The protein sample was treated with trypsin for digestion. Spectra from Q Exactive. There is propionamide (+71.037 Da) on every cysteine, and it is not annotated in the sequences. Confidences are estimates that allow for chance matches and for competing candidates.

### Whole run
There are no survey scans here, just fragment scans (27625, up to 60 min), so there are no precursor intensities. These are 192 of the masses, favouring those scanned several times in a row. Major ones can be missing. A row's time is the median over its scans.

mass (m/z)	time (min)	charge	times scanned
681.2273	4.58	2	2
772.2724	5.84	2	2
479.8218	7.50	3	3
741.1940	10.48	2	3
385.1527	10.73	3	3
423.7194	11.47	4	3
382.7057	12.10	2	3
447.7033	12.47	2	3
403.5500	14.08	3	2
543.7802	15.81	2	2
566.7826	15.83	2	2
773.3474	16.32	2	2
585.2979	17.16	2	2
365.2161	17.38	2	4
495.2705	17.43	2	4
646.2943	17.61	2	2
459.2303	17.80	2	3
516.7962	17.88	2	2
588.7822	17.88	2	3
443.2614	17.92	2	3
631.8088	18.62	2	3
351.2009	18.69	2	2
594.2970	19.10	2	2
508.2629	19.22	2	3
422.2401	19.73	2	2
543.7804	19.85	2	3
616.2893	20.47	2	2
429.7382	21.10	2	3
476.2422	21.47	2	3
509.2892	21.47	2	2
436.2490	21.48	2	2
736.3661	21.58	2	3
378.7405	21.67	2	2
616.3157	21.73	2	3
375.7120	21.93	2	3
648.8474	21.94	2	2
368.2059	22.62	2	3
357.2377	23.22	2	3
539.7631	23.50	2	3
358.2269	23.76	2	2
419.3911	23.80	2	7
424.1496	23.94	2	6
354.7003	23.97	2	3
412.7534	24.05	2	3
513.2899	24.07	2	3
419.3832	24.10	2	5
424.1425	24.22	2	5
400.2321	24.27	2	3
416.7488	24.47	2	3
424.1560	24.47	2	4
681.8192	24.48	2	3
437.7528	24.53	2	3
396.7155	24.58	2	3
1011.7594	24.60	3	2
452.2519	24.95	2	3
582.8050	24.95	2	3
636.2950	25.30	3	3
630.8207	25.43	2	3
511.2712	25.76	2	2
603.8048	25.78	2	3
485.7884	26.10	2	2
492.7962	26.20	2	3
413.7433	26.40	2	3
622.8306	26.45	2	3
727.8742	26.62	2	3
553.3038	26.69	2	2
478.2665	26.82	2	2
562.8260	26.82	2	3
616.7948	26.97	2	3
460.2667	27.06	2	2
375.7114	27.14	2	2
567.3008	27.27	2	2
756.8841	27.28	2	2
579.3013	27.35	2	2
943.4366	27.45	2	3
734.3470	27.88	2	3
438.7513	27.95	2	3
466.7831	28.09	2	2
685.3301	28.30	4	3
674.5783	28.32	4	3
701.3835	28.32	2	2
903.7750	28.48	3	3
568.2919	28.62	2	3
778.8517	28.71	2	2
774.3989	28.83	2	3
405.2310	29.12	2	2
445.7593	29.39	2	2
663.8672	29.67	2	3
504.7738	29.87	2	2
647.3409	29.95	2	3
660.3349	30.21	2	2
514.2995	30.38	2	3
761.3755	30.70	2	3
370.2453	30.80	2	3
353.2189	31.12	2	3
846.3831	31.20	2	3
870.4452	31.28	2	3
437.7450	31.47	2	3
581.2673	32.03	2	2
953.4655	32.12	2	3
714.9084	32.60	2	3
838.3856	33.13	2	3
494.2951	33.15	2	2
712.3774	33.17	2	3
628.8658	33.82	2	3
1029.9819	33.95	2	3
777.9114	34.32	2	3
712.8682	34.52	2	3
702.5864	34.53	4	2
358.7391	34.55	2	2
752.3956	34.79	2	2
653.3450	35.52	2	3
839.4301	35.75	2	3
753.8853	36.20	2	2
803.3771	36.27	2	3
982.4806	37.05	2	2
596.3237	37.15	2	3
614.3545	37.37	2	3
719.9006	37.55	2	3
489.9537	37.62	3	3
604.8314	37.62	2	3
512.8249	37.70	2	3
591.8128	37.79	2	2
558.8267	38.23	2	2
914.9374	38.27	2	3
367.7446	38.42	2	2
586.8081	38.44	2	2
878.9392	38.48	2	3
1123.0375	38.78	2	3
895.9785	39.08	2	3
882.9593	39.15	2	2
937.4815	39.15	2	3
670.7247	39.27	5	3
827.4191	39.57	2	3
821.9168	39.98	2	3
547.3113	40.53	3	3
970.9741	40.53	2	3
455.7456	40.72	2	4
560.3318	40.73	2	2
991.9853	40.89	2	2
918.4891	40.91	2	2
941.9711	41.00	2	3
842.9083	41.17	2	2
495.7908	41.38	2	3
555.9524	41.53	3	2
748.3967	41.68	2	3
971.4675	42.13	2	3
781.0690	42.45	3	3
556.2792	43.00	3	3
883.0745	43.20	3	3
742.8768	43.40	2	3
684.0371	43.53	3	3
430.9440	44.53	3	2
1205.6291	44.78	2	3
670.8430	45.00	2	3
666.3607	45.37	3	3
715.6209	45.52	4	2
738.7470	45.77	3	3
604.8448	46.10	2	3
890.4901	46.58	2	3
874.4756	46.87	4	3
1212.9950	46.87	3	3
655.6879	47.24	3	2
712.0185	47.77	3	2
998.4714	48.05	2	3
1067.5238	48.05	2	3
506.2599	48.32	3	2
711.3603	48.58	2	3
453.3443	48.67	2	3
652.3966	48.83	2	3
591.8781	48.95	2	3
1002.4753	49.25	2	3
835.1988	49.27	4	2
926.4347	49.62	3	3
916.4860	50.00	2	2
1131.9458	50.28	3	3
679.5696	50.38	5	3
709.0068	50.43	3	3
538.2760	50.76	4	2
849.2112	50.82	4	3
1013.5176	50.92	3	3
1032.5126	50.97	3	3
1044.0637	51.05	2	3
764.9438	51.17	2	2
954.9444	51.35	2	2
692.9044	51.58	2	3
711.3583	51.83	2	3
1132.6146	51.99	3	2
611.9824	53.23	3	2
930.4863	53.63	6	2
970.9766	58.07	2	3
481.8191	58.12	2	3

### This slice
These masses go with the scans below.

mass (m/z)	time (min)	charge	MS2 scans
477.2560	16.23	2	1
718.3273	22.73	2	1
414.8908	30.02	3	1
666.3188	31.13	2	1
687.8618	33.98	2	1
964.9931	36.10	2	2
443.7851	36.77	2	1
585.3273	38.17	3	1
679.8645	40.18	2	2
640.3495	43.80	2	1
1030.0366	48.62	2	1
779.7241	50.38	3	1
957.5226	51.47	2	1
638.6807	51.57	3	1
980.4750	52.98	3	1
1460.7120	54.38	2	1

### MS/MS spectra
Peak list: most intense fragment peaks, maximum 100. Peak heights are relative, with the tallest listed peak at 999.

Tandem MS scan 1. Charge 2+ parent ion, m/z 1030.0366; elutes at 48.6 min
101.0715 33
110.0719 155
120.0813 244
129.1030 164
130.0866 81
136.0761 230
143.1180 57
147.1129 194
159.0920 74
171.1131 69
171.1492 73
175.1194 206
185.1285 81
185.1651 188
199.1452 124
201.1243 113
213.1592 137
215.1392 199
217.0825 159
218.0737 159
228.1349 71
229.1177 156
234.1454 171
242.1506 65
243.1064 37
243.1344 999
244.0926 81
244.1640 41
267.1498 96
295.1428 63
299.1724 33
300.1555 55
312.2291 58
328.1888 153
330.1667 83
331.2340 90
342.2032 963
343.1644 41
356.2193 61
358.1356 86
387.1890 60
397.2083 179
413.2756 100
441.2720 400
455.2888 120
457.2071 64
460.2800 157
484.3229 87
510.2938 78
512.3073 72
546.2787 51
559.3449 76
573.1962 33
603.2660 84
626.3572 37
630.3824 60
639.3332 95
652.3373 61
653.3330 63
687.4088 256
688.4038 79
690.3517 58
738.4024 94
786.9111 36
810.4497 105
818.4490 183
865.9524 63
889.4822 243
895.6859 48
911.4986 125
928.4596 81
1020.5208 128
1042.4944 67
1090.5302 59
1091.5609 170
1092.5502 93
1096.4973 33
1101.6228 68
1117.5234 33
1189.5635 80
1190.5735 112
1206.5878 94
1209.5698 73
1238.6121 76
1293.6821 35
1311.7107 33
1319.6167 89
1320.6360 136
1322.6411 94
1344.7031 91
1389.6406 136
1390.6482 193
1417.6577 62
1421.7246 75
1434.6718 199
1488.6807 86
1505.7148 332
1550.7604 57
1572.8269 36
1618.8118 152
Proposed peptides:
* IEVVIANNDAMAMGAVEALK: 99%
Ion assignments:
y1-H2O	129.1030
y1-NH3	130.0866
AV-CO internal	143.1180
y1	147.1129
AV internal	171.1131
VV-CO internal	171.1492
IA internal	185.1285
VI-CO internal	185.1651
VV internal	199.1452
EV-CO internal	201.1243
VI internal	213.1592
a2	215.1392
GAV internal	228.1349
EV internal	229.1177
b2	243.1344
IAN internal	299.1724
AVE internal	300.1555
VVI internal	312.2291
EVV internal	328.1888
y3	331.2340
b3	342.2032
a4	413.2756
b4	441.2720
y4	460.2800
y11^2+	546.2787
y5	559.3449
y6	630.3824
y7	687.4088
y8	818.4490
y9	889.4822
y10	1020.5208
y11	1091.5609
y12-NH3	1189.5635
y12-NH3 M+1	1190.5735
y12	1206.5878
y13	1320.6360
y14-NH3	1417.6577
y14	1434.6718
y15-NH3	1488.6807
y15	1505.7148
y16	1618.8118

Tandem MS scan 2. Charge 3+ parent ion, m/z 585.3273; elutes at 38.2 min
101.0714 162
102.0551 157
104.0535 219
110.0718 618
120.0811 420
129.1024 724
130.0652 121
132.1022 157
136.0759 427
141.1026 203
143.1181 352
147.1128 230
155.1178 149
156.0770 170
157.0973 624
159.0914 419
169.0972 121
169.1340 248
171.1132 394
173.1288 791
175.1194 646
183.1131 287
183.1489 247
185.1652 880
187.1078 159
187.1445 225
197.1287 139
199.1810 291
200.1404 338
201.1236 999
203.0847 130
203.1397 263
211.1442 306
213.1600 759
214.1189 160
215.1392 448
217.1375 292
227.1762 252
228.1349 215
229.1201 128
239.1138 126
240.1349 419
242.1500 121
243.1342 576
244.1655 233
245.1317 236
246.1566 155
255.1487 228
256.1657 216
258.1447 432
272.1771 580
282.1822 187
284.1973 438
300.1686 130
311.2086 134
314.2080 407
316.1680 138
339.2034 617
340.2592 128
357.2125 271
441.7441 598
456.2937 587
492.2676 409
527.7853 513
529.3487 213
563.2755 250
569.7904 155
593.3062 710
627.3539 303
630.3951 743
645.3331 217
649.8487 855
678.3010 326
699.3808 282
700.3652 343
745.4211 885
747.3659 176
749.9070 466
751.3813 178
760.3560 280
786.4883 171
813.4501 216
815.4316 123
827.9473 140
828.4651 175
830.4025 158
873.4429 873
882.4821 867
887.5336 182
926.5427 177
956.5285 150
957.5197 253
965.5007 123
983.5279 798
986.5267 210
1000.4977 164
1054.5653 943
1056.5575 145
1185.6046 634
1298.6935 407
Proposed peptides:
* VGVTVLMATHDTGLIAR: 99%
Ion assignments:
immonium M	104.0535
immonium H	110.0718
a2	129.1024
b2	157.0973
y1	175.1194
GVT-H2O internal	240.1349
y2	246.1566
b3	256.1657
GVT internal	258.1447
GLI internal	284.1973
TVL internal	314.2080
LMA internal	316.1680
b4-H2O	339.2034
b4	357.2125
y8^2+	441.7441
y9^2+	492.2676
y10^2+	527.7853
y5	529.3487
y11^2+	593.3062
y6	630.3951
y12^2+	649.8487
y13^2+	699.3808
y7	745.4211
y14^2+	749.9070
y16^2+	827.9473
y8	882.4821
y9	983.5279
y10	1054.5653
y11	1185.6046
y12	1298.6935

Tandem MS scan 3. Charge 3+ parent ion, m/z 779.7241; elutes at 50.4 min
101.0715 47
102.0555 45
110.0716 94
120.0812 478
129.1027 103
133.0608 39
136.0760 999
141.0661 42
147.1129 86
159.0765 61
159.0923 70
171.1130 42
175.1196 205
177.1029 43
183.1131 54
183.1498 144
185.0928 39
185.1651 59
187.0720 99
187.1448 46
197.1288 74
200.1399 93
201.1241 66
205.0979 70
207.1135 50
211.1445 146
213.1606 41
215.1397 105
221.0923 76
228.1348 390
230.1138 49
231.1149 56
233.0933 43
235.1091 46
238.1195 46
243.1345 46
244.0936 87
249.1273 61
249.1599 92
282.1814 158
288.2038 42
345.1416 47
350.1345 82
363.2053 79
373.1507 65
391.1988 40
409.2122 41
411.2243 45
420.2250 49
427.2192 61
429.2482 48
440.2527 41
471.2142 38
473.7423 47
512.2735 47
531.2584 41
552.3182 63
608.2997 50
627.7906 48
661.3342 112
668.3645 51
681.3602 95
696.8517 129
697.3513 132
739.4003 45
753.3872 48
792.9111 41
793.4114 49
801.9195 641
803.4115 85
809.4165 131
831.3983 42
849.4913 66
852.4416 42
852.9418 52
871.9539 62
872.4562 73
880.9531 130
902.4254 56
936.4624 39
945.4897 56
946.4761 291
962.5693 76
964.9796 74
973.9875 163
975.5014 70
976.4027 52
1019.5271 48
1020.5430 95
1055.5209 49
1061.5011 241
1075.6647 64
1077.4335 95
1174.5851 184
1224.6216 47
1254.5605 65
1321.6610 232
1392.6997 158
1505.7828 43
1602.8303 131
Proposed peptides:
* GGLYGEGTPLAFLDHQETYLR: 99%
Ion assignments:
immonium Q	101.0715
immonium E	102.0555
immonium H	110.0716
immonium F	120.0812
immonium Y	136.0760
GT-H2O internal	141.0661
GT internal	159.0765
GL internal	171.1130
y1	175.1196
PL-CO internal	183.1498
GE internal	187.0720
a3	200.1399
PL internal	211.1445
YG internal	221.0923
b3	228.1348
GEG internal	244.0936
PLA internal	282.1814
y2	288.2038
GEGT internal	345.1416
YGE internal	350.1345
a4	363.2053
b4	391.1988
PLAF internal	429.2482
y7^2+	473.7423
y8^2+	531.2584
y4	552.3182
y10^2+	661.3342
y5	681.3602
y11^2+	696.8517
y11^2+ M+1	697.3513
y12^2+	753.3872
y13-H2O^2+	792.9111
y13-NH3^2+	793.4114
y13^2+	801.9195
y6	809.4165
y14^2+	852.4416
y14^2+ M+1	852.9418
y15-H2O^2+	871.9539
y15-H2O^2+ M+1	872.4562
y15^2+	880.9531
y16-H2O^2+	936.4624
y7	946.4761
y17-H2O^2+	964.9796
y17^2+	973.9875
y18^2+	1055.5209
y8	1061.5011
y9	1174.5851
y10	1321.6610
y11	1392.6997
y12	1505.7828
y13	1602.8303

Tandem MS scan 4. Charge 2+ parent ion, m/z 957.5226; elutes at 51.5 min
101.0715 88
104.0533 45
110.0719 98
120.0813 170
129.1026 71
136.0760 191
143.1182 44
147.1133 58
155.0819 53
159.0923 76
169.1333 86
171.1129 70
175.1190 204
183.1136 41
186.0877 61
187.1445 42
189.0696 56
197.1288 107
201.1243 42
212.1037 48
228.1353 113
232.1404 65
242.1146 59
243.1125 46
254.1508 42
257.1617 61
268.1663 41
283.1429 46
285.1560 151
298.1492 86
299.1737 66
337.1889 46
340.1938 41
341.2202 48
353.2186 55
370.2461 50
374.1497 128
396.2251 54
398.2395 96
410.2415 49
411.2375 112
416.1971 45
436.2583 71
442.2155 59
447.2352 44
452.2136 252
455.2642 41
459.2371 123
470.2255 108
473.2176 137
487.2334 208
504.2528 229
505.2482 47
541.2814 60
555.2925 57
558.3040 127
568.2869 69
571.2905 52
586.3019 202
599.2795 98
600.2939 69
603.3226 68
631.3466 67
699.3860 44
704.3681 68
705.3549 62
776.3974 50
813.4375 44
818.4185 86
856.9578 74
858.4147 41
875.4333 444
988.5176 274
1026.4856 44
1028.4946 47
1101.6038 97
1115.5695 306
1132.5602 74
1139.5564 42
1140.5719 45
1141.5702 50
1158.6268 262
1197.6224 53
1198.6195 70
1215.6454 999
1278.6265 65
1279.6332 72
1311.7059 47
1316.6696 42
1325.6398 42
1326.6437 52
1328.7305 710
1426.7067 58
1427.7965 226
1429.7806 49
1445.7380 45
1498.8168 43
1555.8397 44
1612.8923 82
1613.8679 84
Proposed peptides:
* GMIGGAVIGGLLGNTVGGGTGR: 99%
Ion assignments:
immonium M	104.0533
IG-CO internal	143.1182
IG internal	171.1129
y1	175.1190
TV-H2O internal	183.1136
GGA internal	186.0877
b2	189.0696
TV internal	201.1243
IGG internal	228.1353
y2	232.1404
LGN internal	285.1560
IGGA internal	299.1737
GAVI internal	341.2202
LLGN internal	398.2395
b5	416.1971
y5	447.2352
a6	459.2371
b6	487.2334
y6	504.2528
a7	558.3040
b7-H2O	568.2869
b7	586.3019
y7	603.3226
b8	699.3860
y8	704.3681
b10	813.4375
y9	818.4185
y10-NH3	858.4147
y10	875.4333
y11	988.5176
y12	1101.6038
y13	1158.6268
y14-NH3	1198.6195
y14	1215.6454
b15	1311.7059
y15	1328.7305
y16	1427.7965
y19	1612.8923

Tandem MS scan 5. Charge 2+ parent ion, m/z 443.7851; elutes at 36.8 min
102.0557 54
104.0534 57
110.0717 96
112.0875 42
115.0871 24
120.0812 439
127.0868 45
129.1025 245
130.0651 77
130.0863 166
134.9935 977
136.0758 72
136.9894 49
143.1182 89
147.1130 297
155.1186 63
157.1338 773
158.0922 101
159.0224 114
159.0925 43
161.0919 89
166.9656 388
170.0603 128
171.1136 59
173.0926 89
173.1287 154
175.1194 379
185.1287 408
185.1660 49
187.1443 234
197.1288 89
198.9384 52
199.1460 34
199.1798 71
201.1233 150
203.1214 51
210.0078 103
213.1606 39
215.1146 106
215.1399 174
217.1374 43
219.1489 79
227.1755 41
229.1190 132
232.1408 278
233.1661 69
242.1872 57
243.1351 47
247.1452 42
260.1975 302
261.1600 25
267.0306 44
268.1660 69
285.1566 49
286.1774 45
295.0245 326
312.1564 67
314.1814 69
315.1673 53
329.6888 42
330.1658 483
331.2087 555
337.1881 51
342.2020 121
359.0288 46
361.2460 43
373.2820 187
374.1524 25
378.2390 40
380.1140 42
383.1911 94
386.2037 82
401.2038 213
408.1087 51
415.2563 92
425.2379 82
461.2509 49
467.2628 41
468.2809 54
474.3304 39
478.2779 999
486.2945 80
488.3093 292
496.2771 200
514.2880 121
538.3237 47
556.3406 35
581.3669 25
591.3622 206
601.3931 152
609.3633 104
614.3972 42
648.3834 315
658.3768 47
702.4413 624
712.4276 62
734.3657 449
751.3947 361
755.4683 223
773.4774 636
Proposed peptides:
* IATIDLLK: 99%
Ion assignments:
y1-H2O	129.1025
y1-NH3	130.0863
y1	147.1130
a2	157.1338
b2	185.1287
y2-H2O	242.1872
y2	260.1975
b3-H2O	268.1660
b3	286.1774
TID-H2O internal	312.1564
TID internal	330.1658
IDL internal	342.2020
y3	373.2820
y7-H2O^2+	378.2390
ATID internal	401.2038
a5	486.2945
y4	488.3093
b5-H2O	496.2771
b5	514.2880
y5	601.3931
b6-H2O	609.3633
y6	702.4413
y7-H2O	755.4683
y7	773.4774

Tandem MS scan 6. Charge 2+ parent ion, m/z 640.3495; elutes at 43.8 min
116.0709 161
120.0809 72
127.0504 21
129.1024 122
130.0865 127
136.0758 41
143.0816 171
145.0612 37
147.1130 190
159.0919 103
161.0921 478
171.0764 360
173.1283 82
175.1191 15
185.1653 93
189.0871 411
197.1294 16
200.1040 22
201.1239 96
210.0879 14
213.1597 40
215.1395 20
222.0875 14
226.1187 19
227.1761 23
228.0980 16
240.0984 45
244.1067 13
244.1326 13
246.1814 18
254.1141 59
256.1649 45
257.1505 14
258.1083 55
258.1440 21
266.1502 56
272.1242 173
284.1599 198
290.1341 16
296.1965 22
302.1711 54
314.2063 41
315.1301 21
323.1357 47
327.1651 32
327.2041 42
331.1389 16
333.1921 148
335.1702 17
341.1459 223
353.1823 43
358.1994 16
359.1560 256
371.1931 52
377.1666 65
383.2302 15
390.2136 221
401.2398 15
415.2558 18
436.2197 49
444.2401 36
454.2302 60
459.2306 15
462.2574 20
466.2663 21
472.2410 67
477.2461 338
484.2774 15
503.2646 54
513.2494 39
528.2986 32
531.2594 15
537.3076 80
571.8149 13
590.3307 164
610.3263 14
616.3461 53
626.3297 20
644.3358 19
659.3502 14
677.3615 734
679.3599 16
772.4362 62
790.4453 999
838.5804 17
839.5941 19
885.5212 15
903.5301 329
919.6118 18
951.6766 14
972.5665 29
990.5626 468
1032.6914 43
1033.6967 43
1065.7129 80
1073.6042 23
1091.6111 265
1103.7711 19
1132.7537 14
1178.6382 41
Proposed peptides:
* TSTSILSLSGWK: 99%
Ion assignments:
SG-H2O internal	127.0504
y1-H2O	129.1024
y1-NH3	130.0865
SG internal	145.0612
y1	147.1130
immonium W	159.0919
a2	161.0921
b2-H2O	171.0764
SI-CO internal	173.1283
b2	189.0871
SI internal	201.1239
IL internal	227.1761
GW internal	244.1067
LSG internal	258.1440
b3-H2O	272.1242
TSI-H2O internal	284.1599
b3	290.1341
SIL-H2O internal	296.1965
TSI internal	302.1711
SIL internal	314.2063
SGW internal	331.1389
y2	333.1921
b4-H2O	359.1560
b4	377.1666
y3	390.2136
SILS internal	401.2398
TSIL internal	415.2558
y4-H2O	459.2306
b5-H2O	472.2410
y4	477.2461
y10-H2O^2+	537.3076
y5	590.3307
y6-H2O	659.3502
y6	677.3615
y7-H2O	772.4362
y7	790.4453
y8-H2O	885.5212
y8	903.5301
y9	990.5626
y10-H2O	1073.6042
y10	1091.6111
y11	1178.6382

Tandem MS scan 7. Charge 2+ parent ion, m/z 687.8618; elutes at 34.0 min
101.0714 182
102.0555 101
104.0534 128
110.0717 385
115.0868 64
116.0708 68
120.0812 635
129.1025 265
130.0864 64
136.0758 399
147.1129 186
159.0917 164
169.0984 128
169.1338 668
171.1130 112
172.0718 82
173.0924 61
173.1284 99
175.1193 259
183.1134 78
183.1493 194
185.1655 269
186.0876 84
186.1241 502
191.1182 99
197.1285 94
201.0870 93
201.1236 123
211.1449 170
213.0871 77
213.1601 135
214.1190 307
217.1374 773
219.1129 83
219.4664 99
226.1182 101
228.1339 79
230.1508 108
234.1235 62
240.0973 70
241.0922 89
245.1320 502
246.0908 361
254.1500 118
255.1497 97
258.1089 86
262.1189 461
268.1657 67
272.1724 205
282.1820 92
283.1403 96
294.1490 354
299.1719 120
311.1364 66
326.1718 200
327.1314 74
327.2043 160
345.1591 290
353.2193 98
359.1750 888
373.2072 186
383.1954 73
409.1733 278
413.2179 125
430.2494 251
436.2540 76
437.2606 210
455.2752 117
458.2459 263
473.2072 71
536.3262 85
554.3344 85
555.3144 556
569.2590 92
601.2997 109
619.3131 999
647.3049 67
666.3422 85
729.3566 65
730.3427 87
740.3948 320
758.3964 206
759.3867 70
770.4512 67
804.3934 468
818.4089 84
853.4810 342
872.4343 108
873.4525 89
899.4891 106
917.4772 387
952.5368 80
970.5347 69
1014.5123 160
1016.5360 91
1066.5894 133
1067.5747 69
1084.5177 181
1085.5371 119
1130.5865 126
Proposed peptides:
* IMNVLGQPIDM[+15.9949]K: 99%
Ion assignments:
immonium Q	101.0714
immonium M	104.0534
y1-H2O	129.1025
y1-NH3	130.0864
y1	147.1129
a2	217.1374
y2-CH4SO	230.1508
b2	245.1320
GQP internal	283.1403
y2	294.1490
LGQ internal	299.1719
PID internal	326.1718
NVL internal	327.2043
MNV internal	345.1591
b3	359.1750
y3	409.1733
a4	430.2494
b4	458.2459
PIDM[+15.9949] internal	473.2072
y5-CH4SO	555.3144
y5-H2O	601.2997
y5	619.3131
y6-H2O	729.3566
y6-NH3	730.3427
y7-CH4SO	740.3948
y7	804.3934
y8-CH4SO	853.4810
y8	917.4772
y9	1016.5360
y10-CH4SO	1066.5894
y10	1130.5865

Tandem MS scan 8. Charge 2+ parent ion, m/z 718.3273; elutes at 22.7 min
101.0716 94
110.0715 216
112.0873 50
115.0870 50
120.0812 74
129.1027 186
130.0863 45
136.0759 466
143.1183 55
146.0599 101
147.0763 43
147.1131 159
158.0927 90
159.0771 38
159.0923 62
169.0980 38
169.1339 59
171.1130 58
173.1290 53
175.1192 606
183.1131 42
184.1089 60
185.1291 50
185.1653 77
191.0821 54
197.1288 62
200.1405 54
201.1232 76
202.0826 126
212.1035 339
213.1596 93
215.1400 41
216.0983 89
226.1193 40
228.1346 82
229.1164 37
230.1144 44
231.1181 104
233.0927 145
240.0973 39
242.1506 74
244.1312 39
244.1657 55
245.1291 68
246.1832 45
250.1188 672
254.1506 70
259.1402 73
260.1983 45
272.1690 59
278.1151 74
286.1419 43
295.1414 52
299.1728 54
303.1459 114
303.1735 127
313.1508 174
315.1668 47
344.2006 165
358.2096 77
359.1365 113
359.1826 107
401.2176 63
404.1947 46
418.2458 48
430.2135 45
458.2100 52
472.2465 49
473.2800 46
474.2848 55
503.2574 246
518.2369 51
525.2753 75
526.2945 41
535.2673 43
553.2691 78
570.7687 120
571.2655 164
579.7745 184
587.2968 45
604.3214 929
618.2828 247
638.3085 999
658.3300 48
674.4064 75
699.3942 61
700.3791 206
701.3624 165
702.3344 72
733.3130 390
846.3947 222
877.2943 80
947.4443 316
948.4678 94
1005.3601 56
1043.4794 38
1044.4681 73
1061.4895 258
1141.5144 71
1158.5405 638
Proposed peptides:
* NYPNTLDDAEQR: 99%
Ion assignments:
immonium Q	101.0716
immonium R-NH3	112.0873
immonium Y	136.0759
y1-NH3	158.0927
y1	175.1192
a2	250.1188
b2	278.1151
PNT-H2O internal	295.1414
PNT internal	313.1508
y4	503.2574
y10-H2O^2+	570.7687
y10-NH3^2+	571.2655
y10^2+	579.7745
y5	618.2828
y6	733.3130
y7	846.3947
y8	947.4443
y9-H2O	1043.4794
y9-NH3	1044.4681
y9	1061.4895
y10-NH3	1141.5144
y10	1158.5405

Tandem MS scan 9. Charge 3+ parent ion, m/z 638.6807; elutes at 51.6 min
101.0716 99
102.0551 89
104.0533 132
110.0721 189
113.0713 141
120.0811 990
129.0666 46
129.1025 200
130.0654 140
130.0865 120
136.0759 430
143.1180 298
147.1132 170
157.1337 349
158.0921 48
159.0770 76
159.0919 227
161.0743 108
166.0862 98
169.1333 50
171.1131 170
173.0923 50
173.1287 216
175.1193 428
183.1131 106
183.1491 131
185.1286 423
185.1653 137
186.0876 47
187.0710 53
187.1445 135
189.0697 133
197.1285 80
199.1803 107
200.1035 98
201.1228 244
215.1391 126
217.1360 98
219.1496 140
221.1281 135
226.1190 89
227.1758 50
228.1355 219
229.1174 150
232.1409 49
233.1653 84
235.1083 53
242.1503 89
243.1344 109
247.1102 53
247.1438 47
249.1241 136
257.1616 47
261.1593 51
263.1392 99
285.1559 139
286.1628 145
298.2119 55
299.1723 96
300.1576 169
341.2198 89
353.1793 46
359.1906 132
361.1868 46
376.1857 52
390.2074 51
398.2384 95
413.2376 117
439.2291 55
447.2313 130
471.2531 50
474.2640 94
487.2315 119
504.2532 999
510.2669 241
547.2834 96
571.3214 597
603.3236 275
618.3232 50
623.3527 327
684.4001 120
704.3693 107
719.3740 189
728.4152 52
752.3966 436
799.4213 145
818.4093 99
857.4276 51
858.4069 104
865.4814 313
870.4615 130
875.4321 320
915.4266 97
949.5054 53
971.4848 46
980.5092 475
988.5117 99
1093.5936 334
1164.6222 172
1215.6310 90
The same neutral mass as scan 4, in a different charge state and at about the same time. Shared peaks include that scan's y5, y6, y7, y8, y9, y10, y11 and y14.
Proposed peptides:
* GMIGGAVIGGLLGNTVGGGTGR: 99%
Ion assignments:
immonium M	104.0533
y1-NH3	158.0921
a2	161.0743
y1	175.1193
GGA internal	186.0876
b2	189.0697
IGG internal	228.1355
y2	232.1409
LGN internal	285.1559
IGGA internal	299.1723
GAVI internal	341.2198
y4	390.2074
LLGN internal	398.2384
y5	447.2313
b6	487.2315
y6	504.2532
y7	603.3236
y8	704.3693
y9	818.4093
y10-H2O	857.4276
y10-NH3	858.4069
y10	875.4321
y11-NH3	971.4848
y11	988.5117
y14	1215.6310

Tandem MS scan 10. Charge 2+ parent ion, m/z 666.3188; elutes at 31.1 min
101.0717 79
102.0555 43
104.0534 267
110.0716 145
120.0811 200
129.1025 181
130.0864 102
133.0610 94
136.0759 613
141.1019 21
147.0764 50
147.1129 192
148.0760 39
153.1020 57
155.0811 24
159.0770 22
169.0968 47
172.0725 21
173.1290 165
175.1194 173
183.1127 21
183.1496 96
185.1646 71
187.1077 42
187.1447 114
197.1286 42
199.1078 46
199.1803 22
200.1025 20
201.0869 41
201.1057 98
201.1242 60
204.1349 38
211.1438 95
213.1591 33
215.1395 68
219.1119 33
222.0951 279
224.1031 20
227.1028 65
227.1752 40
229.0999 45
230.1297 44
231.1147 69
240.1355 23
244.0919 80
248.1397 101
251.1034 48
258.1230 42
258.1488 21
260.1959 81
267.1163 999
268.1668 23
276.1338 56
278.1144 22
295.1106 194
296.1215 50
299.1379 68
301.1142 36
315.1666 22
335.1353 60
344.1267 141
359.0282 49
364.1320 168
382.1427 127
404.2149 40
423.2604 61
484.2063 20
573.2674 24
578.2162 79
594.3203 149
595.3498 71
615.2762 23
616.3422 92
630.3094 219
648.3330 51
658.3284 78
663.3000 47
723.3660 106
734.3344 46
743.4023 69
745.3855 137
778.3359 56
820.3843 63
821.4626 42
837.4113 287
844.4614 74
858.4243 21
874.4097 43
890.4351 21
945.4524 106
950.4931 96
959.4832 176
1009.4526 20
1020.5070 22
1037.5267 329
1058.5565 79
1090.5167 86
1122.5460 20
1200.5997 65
Proposed peptides:
* GSPMDVEAEIQR: 90%
Ion assignments:
immonium Q	101.0717
immonium E	102.0555
immonium M	104.0534
y1	175.1194
b3-H2O	224.1031
y5	616.3422
y6	745.3855
y7	844.4614
y8	959.4832
y9	1090.5167

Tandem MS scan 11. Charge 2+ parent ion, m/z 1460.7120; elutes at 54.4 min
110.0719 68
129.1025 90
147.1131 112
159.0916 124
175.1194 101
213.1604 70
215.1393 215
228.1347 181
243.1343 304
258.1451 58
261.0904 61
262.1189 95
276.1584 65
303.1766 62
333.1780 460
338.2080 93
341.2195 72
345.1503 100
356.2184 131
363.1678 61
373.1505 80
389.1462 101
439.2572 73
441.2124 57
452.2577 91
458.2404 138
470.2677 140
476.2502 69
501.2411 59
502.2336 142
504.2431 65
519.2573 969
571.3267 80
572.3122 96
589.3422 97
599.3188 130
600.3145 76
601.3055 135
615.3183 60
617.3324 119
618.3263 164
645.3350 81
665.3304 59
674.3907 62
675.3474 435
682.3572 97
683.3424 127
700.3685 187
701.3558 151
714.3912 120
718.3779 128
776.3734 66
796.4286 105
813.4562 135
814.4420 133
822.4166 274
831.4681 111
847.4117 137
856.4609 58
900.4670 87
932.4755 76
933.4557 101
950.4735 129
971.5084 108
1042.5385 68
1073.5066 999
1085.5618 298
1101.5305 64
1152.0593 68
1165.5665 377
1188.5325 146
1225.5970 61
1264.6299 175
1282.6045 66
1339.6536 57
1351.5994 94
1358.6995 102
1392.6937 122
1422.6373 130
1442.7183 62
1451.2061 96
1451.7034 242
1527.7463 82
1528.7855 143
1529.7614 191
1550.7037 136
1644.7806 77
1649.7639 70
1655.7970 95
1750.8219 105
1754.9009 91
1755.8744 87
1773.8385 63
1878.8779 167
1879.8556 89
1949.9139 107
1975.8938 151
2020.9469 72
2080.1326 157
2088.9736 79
Proposed peptides:
* VLMEQLWAAGATVQAYDPEAMNEVQR: 99%
Ion assignments:
immonium W	159.0916
y1	175.1194
b2	213.1604
y2	303.1766
QAY internal	363.1678
LMEQ internal	502.2336
b5	601.3055
y5	645.3350
b6	714.3912
y6	776.3734
y7	847.4117
b7	900.4670
b8	971.5084
b9	1042.5385
y9	1073.5066
y21-NH3^2+	1152.0593
y10	1188.5325
y11	1351.5994
y12	1422.6373
precursor-H2O^2+	1451.7034
y13	1550.7037
y14	1649.7639
y15	1750.8219
y17	1878.8779
y18	1949.9139
y19	2020.9469
Probable co-eluting peptide: ELLNFTLLSDEDHQVSQQFGVWGEK, 2+, precursor 1460.21. Ions: y1 147.1131, b2 243.1343, y2 276.1584, y3 333.1780, b3 356.2184, y4 519.2573, b5 617.3324, y5 618.3263, y6 675.3474, b6 718.3779, y7 822.4166, b7 831.4681, y8 950.4735, y10 1165.5665, y11 1264.6299, y12 1392.6937, b13 1527.7463, y13 1529.7614, y14 1644.7806, b14 1655.7970, y17 1975.8938, y18 2088.9736

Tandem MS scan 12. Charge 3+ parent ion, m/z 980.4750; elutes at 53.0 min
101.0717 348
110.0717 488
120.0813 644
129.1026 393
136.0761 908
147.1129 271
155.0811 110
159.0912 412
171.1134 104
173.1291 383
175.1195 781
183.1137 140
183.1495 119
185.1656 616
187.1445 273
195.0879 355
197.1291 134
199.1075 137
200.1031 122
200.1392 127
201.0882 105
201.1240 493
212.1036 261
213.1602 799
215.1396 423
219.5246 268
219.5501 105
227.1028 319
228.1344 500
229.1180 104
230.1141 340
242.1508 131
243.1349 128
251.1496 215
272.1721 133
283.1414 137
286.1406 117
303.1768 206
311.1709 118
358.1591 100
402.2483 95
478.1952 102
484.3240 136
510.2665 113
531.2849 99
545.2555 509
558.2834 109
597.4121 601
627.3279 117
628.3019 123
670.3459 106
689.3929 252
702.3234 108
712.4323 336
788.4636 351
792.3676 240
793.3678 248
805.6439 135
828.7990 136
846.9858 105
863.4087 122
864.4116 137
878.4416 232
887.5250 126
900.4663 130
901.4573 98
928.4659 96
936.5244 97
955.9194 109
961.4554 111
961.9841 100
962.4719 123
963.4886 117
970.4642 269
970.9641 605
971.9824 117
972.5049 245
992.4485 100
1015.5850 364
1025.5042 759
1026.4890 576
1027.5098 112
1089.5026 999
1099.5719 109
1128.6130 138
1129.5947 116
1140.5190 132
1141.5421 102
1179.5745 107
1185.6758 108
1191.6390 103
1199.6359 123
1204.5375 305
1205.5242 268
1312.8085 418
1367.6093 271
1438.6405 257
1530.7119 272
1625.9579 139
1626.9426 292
Proposed peptides:
* VLMEQLWAAGATVQAYDPEAM[+15.9949]NEVQR as its M+3 isotope: 98%
Ion assignments:
immonium Q	101.0717
immonium Y	136.0761
immonium W	159.0912
y1	175.1195
a2	185.1656
AAG internal	200.1031
GAT-H2O internal	212.1036
b2	213.1602
GAT internal	230.1141
y2	303.1768
y3	402.2483
QAYD internal	478.1952
y4	531.2849
y9^2+	545.2555
y5-H2O	627.3279
y5-NH3	628.3019
y6	792.3676
y6 M+1	793.3678
y7	863.4087
y7 M+1	864.4116
b7	900.4663
y8	992.4485
b9-NH3	1025.5042
y9	1089.5026
b10	1099.5719
y10	1204.5375
y11	1367.6093
y12	1438.6405

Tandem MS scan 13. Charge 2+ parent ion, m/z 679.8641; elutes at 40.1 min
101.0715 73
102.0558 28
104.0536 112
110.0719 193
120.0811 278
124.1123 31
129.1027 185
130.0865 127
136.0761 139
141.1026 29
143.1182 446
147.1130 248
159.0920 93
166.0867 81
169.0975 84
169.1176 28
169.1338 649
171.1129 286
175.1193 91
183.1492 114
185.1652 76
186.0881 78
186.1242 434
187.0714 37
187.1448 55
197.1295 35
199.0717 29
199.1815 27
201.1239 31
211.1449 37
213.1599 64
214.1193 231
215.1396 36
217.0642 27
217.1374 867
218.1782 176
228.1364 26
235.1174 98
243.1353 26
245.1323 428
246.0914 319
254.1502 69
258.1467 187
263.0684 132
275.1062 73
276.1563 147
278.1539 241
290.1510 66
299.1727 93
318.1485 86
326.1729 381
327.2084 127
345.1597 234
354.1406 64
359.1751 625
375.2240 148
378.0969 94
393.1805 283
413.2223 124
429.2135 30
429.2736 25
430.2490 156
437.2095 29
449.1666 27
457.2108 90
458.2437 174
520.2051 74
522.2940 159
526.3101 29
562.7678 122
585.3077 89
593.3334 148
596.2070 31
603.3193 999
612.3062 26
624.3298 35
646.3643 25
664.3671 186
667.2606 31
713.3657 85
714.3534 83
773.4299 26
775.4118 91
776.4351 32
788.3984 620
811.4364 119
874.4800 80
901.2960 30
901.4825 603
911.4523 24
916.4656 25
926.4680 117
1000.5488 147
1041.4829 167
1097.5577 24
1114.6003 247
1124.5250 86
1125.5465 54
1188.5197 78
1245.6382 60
Relative to scan 7, the neutral mass is about 16.00 Da lighter. The peaks in common include that scan's b2, b3, b4 and y1. Moved by the same mass: scan 7's y2 to 278.1539, y3 to 393.1805, y5 to 603.3193, y7 to 788.3984, y8 to 901.4825.
Proposed peptides:
* IMNVLGQPIDMK: 99%
Ion assignments:
immonium Q	101.0715
immonium M	104.0536
y1-H2O	129.1027
y1-NH3	130.0865
y1	147.1130
PI-CO internal	183.1492
VL-CO internal	185.1652
GQ internal	186.0881
NV-CO internal	186.1242
PI internal	211.1449
VL internal	213.1599
NV internal	214.1193
a2	217.1374
b2	245.1323
MN internal	246.0914
y2	278.1539
LGQ internal	299.1727
PID internal	326.1729
MNV internal	345.1597
b3	359.1751
y3	393.1805
a4	430.2490
PIDM internal	457.2108
b4	458.2437
y5-H2O	585.3077
y5	603.3193
y6-H2O	713.3657
y6-NH3	714.3534
y7	788.3984
y8	901.4825
y9	1000.5488
y10-NH3	1097.5577
y10	1114.6003
y11	1245.6382
Probable co-eluting peptide: AVM[+15.9949]DDFAAFVEK, 2+, precursor 679.82. Ions: b2 171.1129, y2 276.1563, b3 318.1485, y3 375.2240, y4 522.2940, y5 593.3334, y6 664.3671, y7 811.4364, y8 926.4680, y10 1188.5197

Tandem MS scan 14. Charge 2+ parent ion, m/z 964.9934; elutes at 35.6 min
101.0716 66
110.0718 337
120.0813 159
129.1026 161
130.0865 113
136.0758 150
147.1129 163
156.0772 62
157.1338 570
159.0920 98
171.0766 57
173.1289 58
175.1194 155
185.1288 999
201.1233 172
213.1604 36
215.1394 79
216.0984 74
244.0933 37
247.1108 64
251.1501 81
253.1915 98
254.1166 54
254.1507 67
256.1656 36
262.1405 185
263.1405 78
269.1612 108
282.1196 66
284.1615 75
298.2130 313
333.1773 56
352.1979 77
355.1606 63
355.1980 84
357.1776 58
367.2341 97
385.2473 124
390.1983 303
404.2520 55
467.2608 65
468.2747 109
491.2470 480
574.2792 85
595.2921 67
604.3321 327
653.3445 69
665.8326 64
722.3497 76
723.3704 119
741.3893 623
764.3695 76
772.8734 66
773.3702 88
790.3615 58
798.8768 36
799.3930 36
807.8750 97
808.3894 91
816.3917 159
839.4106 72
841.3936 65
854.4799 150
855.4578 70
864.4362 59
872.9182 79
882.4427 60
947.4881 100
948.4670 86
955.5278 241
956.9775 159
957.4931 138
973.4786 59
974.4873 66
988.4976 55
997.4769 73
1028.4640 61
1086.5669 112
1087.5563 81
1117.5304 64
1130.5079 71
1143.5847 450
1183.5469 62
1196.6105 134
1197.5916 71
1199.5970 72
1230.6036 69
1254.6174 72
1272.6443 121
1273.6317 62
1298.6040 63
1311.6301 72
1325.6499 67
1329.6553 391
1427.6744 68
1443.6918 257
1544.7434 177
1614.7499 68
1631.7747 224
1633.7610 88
Proposed peptides:
* ALLSTNGEGMTIHLTGADK: 99%
Ion assignments:
immonium H	110.0718
y1-H2O	129.1026
y1-NH3	130.0865
y1	147.1129
a2	157.1338
LS-CO internal	173.1289
b2	185.1288
LS internal	201.1233
TI internal	215.1394
TN internal	216.0984
GEG internal	244.0933
IH internal	251.1501
y2	262.1405
b3	298.2130
y3	333.1773
TIH internal	352.1979
b4-H2O	367.2341
b4	385.2473
y4	390.1983
y5	491.2470
y6	604.3321
y14^2+	722.3497
y7	741.3893
y15^2+	772.8734
y15^2+ M+1	773.3702
y16-NH3^2+	807.8750
y16^2+	816.3917
y8	854.4799
y9	955.5278
y10	1086.5669
y11	1143.5847
y12-H2O	1254.6174
y13-H2O	1311.6301
b13	1325.6499
y13	1329.6553
y14	1443.6918
y15	1544.7434
y16-NH3	1614.7499
y16	1631.7747

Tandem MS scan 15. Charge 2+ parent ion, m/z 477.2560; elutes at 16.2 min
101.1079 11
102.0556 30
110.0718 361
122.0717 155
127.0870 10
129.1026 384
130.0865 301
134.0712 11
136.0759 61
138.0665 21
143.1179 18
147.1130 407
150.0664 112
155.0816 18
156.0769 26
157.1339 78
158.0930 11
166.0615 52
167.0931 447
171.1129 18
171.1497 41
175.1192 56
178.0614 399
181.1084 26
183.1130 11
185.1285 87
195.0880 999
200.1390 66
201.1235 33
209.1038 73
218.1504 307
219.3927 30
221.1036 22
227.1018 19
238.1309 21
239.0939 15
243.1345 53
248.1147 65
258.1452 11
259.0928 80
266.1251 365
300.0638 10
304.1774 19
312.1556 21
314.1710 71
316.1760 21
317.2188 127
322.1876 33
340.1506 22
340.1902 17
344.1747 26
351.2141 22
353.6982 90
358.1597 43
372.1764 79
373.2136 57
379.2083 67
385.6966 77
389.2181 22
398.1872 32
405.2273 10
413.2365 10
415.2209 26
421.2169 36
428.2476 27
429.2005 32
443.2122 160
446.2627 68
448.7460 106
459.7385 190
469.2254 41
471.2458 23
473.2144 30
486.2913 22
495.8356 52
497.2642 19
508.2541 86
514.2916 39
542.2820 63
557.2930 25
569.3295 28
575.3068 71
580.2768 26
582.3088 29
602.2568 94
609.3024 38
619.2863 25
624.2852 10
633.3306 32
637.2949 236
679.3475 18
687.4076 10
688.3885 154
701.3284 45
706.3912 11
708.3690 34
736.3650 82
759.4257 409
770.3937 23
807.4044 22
Proposed peptides:
* GHALEEVAK: 99%
Ion assignments:
immonium K	101.1079
immonium E	102.0556
immonium H	110.0718
y1-H2O	129.1026
y1-NH3	130.0865
VA-CO internal	143.1179
y1	147.1130
AL-CO internal	157.1339
a2	167.0931
VA internal	171.1129
HA-CO internal	181.1084
AL internal	185.1285
b2	195.0880
y2-H2O	200.1390
y2-NH3	201.1235
HA internal	209.1038
y2	218.1504
a3	238.1309
LE internal	243.1345
b3-H2O	248.1147
EE internal	259.0928
b3	266.1251
ALE internal	314.1710
y3	317.2188
HAL internal	322.1876
EEV-H2O internal	340.1506
a4	351.2141
EEV internal	358.1597
LEE internal	372.1764
b4	379.2083
y4-H2O	428.2476
EEVA internal	429.2005
ALEE internal	443.2122
y4	446.2627
y8^2+	448.7460
LEEV internal	471.2458
b5	508.2541
y5-H2O	557.2930
y5	575.3068
a6	609.3024
b6-H2O	619.2863
b6	637.2949
y6	688.3885
a7	708.3690
b7	736.3650
y7	759.4257
b8	807.4044

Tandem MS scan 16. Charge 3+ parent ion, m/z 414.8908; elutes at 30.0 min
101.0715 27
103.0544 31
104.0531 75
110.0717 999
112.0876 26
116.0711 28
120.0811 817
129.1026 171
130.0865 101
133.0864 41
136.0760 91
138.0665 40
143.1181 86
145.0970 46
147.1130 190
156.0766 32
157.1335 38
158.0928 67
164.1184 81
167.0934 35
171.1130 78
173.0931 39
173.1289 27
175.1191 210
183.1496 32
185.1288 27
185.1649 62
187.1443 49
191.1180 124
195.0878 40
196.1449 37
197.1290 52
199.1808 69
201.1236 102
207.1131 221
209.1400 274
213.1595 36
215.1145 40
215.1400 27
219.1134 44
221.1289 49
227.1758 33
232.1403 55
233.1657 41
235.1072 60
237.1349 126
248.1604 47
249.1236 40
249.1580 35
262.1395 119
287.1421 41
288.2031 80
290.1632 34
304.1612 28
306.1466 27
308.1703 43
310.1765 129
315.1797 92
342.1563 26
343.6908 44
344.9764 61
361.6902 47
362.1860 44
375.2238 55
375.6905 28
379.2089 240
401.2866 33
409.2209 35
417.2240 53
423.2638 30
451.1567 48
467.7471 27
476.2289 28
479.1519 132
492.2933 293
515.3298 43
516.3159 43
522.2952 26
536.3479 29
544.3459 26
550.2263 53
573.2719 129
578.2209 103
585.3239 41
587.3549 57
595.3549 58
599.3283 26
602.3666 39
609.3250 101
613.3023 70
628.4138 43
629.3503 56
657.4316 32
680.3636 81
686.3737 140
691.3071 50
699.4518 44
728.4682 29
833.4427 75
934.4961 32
Proposed peptides:
* HVATFGHLFGR as its M+1 isotope: 99%
Ion assignments:
immonium H	110.0717
immonium R-NH3	112.0876
immonium F	120.0811
VA-CO internal	143.1181
AT-CO internal	145.0970
y1-NH3	158.0928
GH-CO internal	167.0934
VA internal	171.1130
AT internal	173.0931
y1	175.1191
GH internal	195.0878
a2	209.1400
y2-NH3	215.1145
TF-CO internal	221.1289
y2	232.1403
b2	237.1349
TF internal	249.1236
b3-H2O	290.1632
TFG internal	306.1466
b3	308.1703
y5^2+	315.1797
FGH internal	342.1563
y6^2+	343.6908
y3-NH3	362.1860
b7^2+	375.6905
y3	379.2089
b4	409.2209
y7^2+	417.2240
y8^2+	467.7471
y4	492.2933
y5	629.3503
y6	686.3737
y7	833.4427
y8	934.4961

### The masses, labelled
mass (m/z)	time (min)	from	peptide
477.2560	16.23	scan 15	GHALEEVAK
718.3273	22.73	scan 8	NYPNTLDDAEQR
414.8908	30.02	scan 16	HVATFGHLFGR as its M+1 isotope
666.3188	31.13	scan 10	GSPMDVEAEIQR
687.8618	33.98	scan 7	IMNVLGQPIDM[+15.9949]K
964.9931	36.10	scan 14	ALLSTNGEGMTIHLTGADK
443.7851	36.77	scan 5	IATIDLLK
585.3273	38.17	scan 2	VGVTVLMATHDTGLIAR
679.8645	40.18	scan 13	IMNVLGQPIDMK
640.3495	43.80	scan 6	TSTSILSLSGWK
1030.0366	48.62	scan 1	IEVVIANNDAMAMGAVEALK
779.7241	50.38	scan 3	GGLYGEGTPLAFLDHQETYLR
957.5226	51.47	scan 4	GMIGGAVIGGLLGNTVGGGTGR
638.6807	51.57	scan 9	GMIGGAVIGGLLGNTVGGGTGR
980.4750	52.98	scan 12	VLMEQLWAAGATVQAYDPEAM[+15.9949]NEVQR as its M+3 isotope
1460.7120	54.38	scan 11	VLMEQLWAAGATVQAYDPEAMNEVQR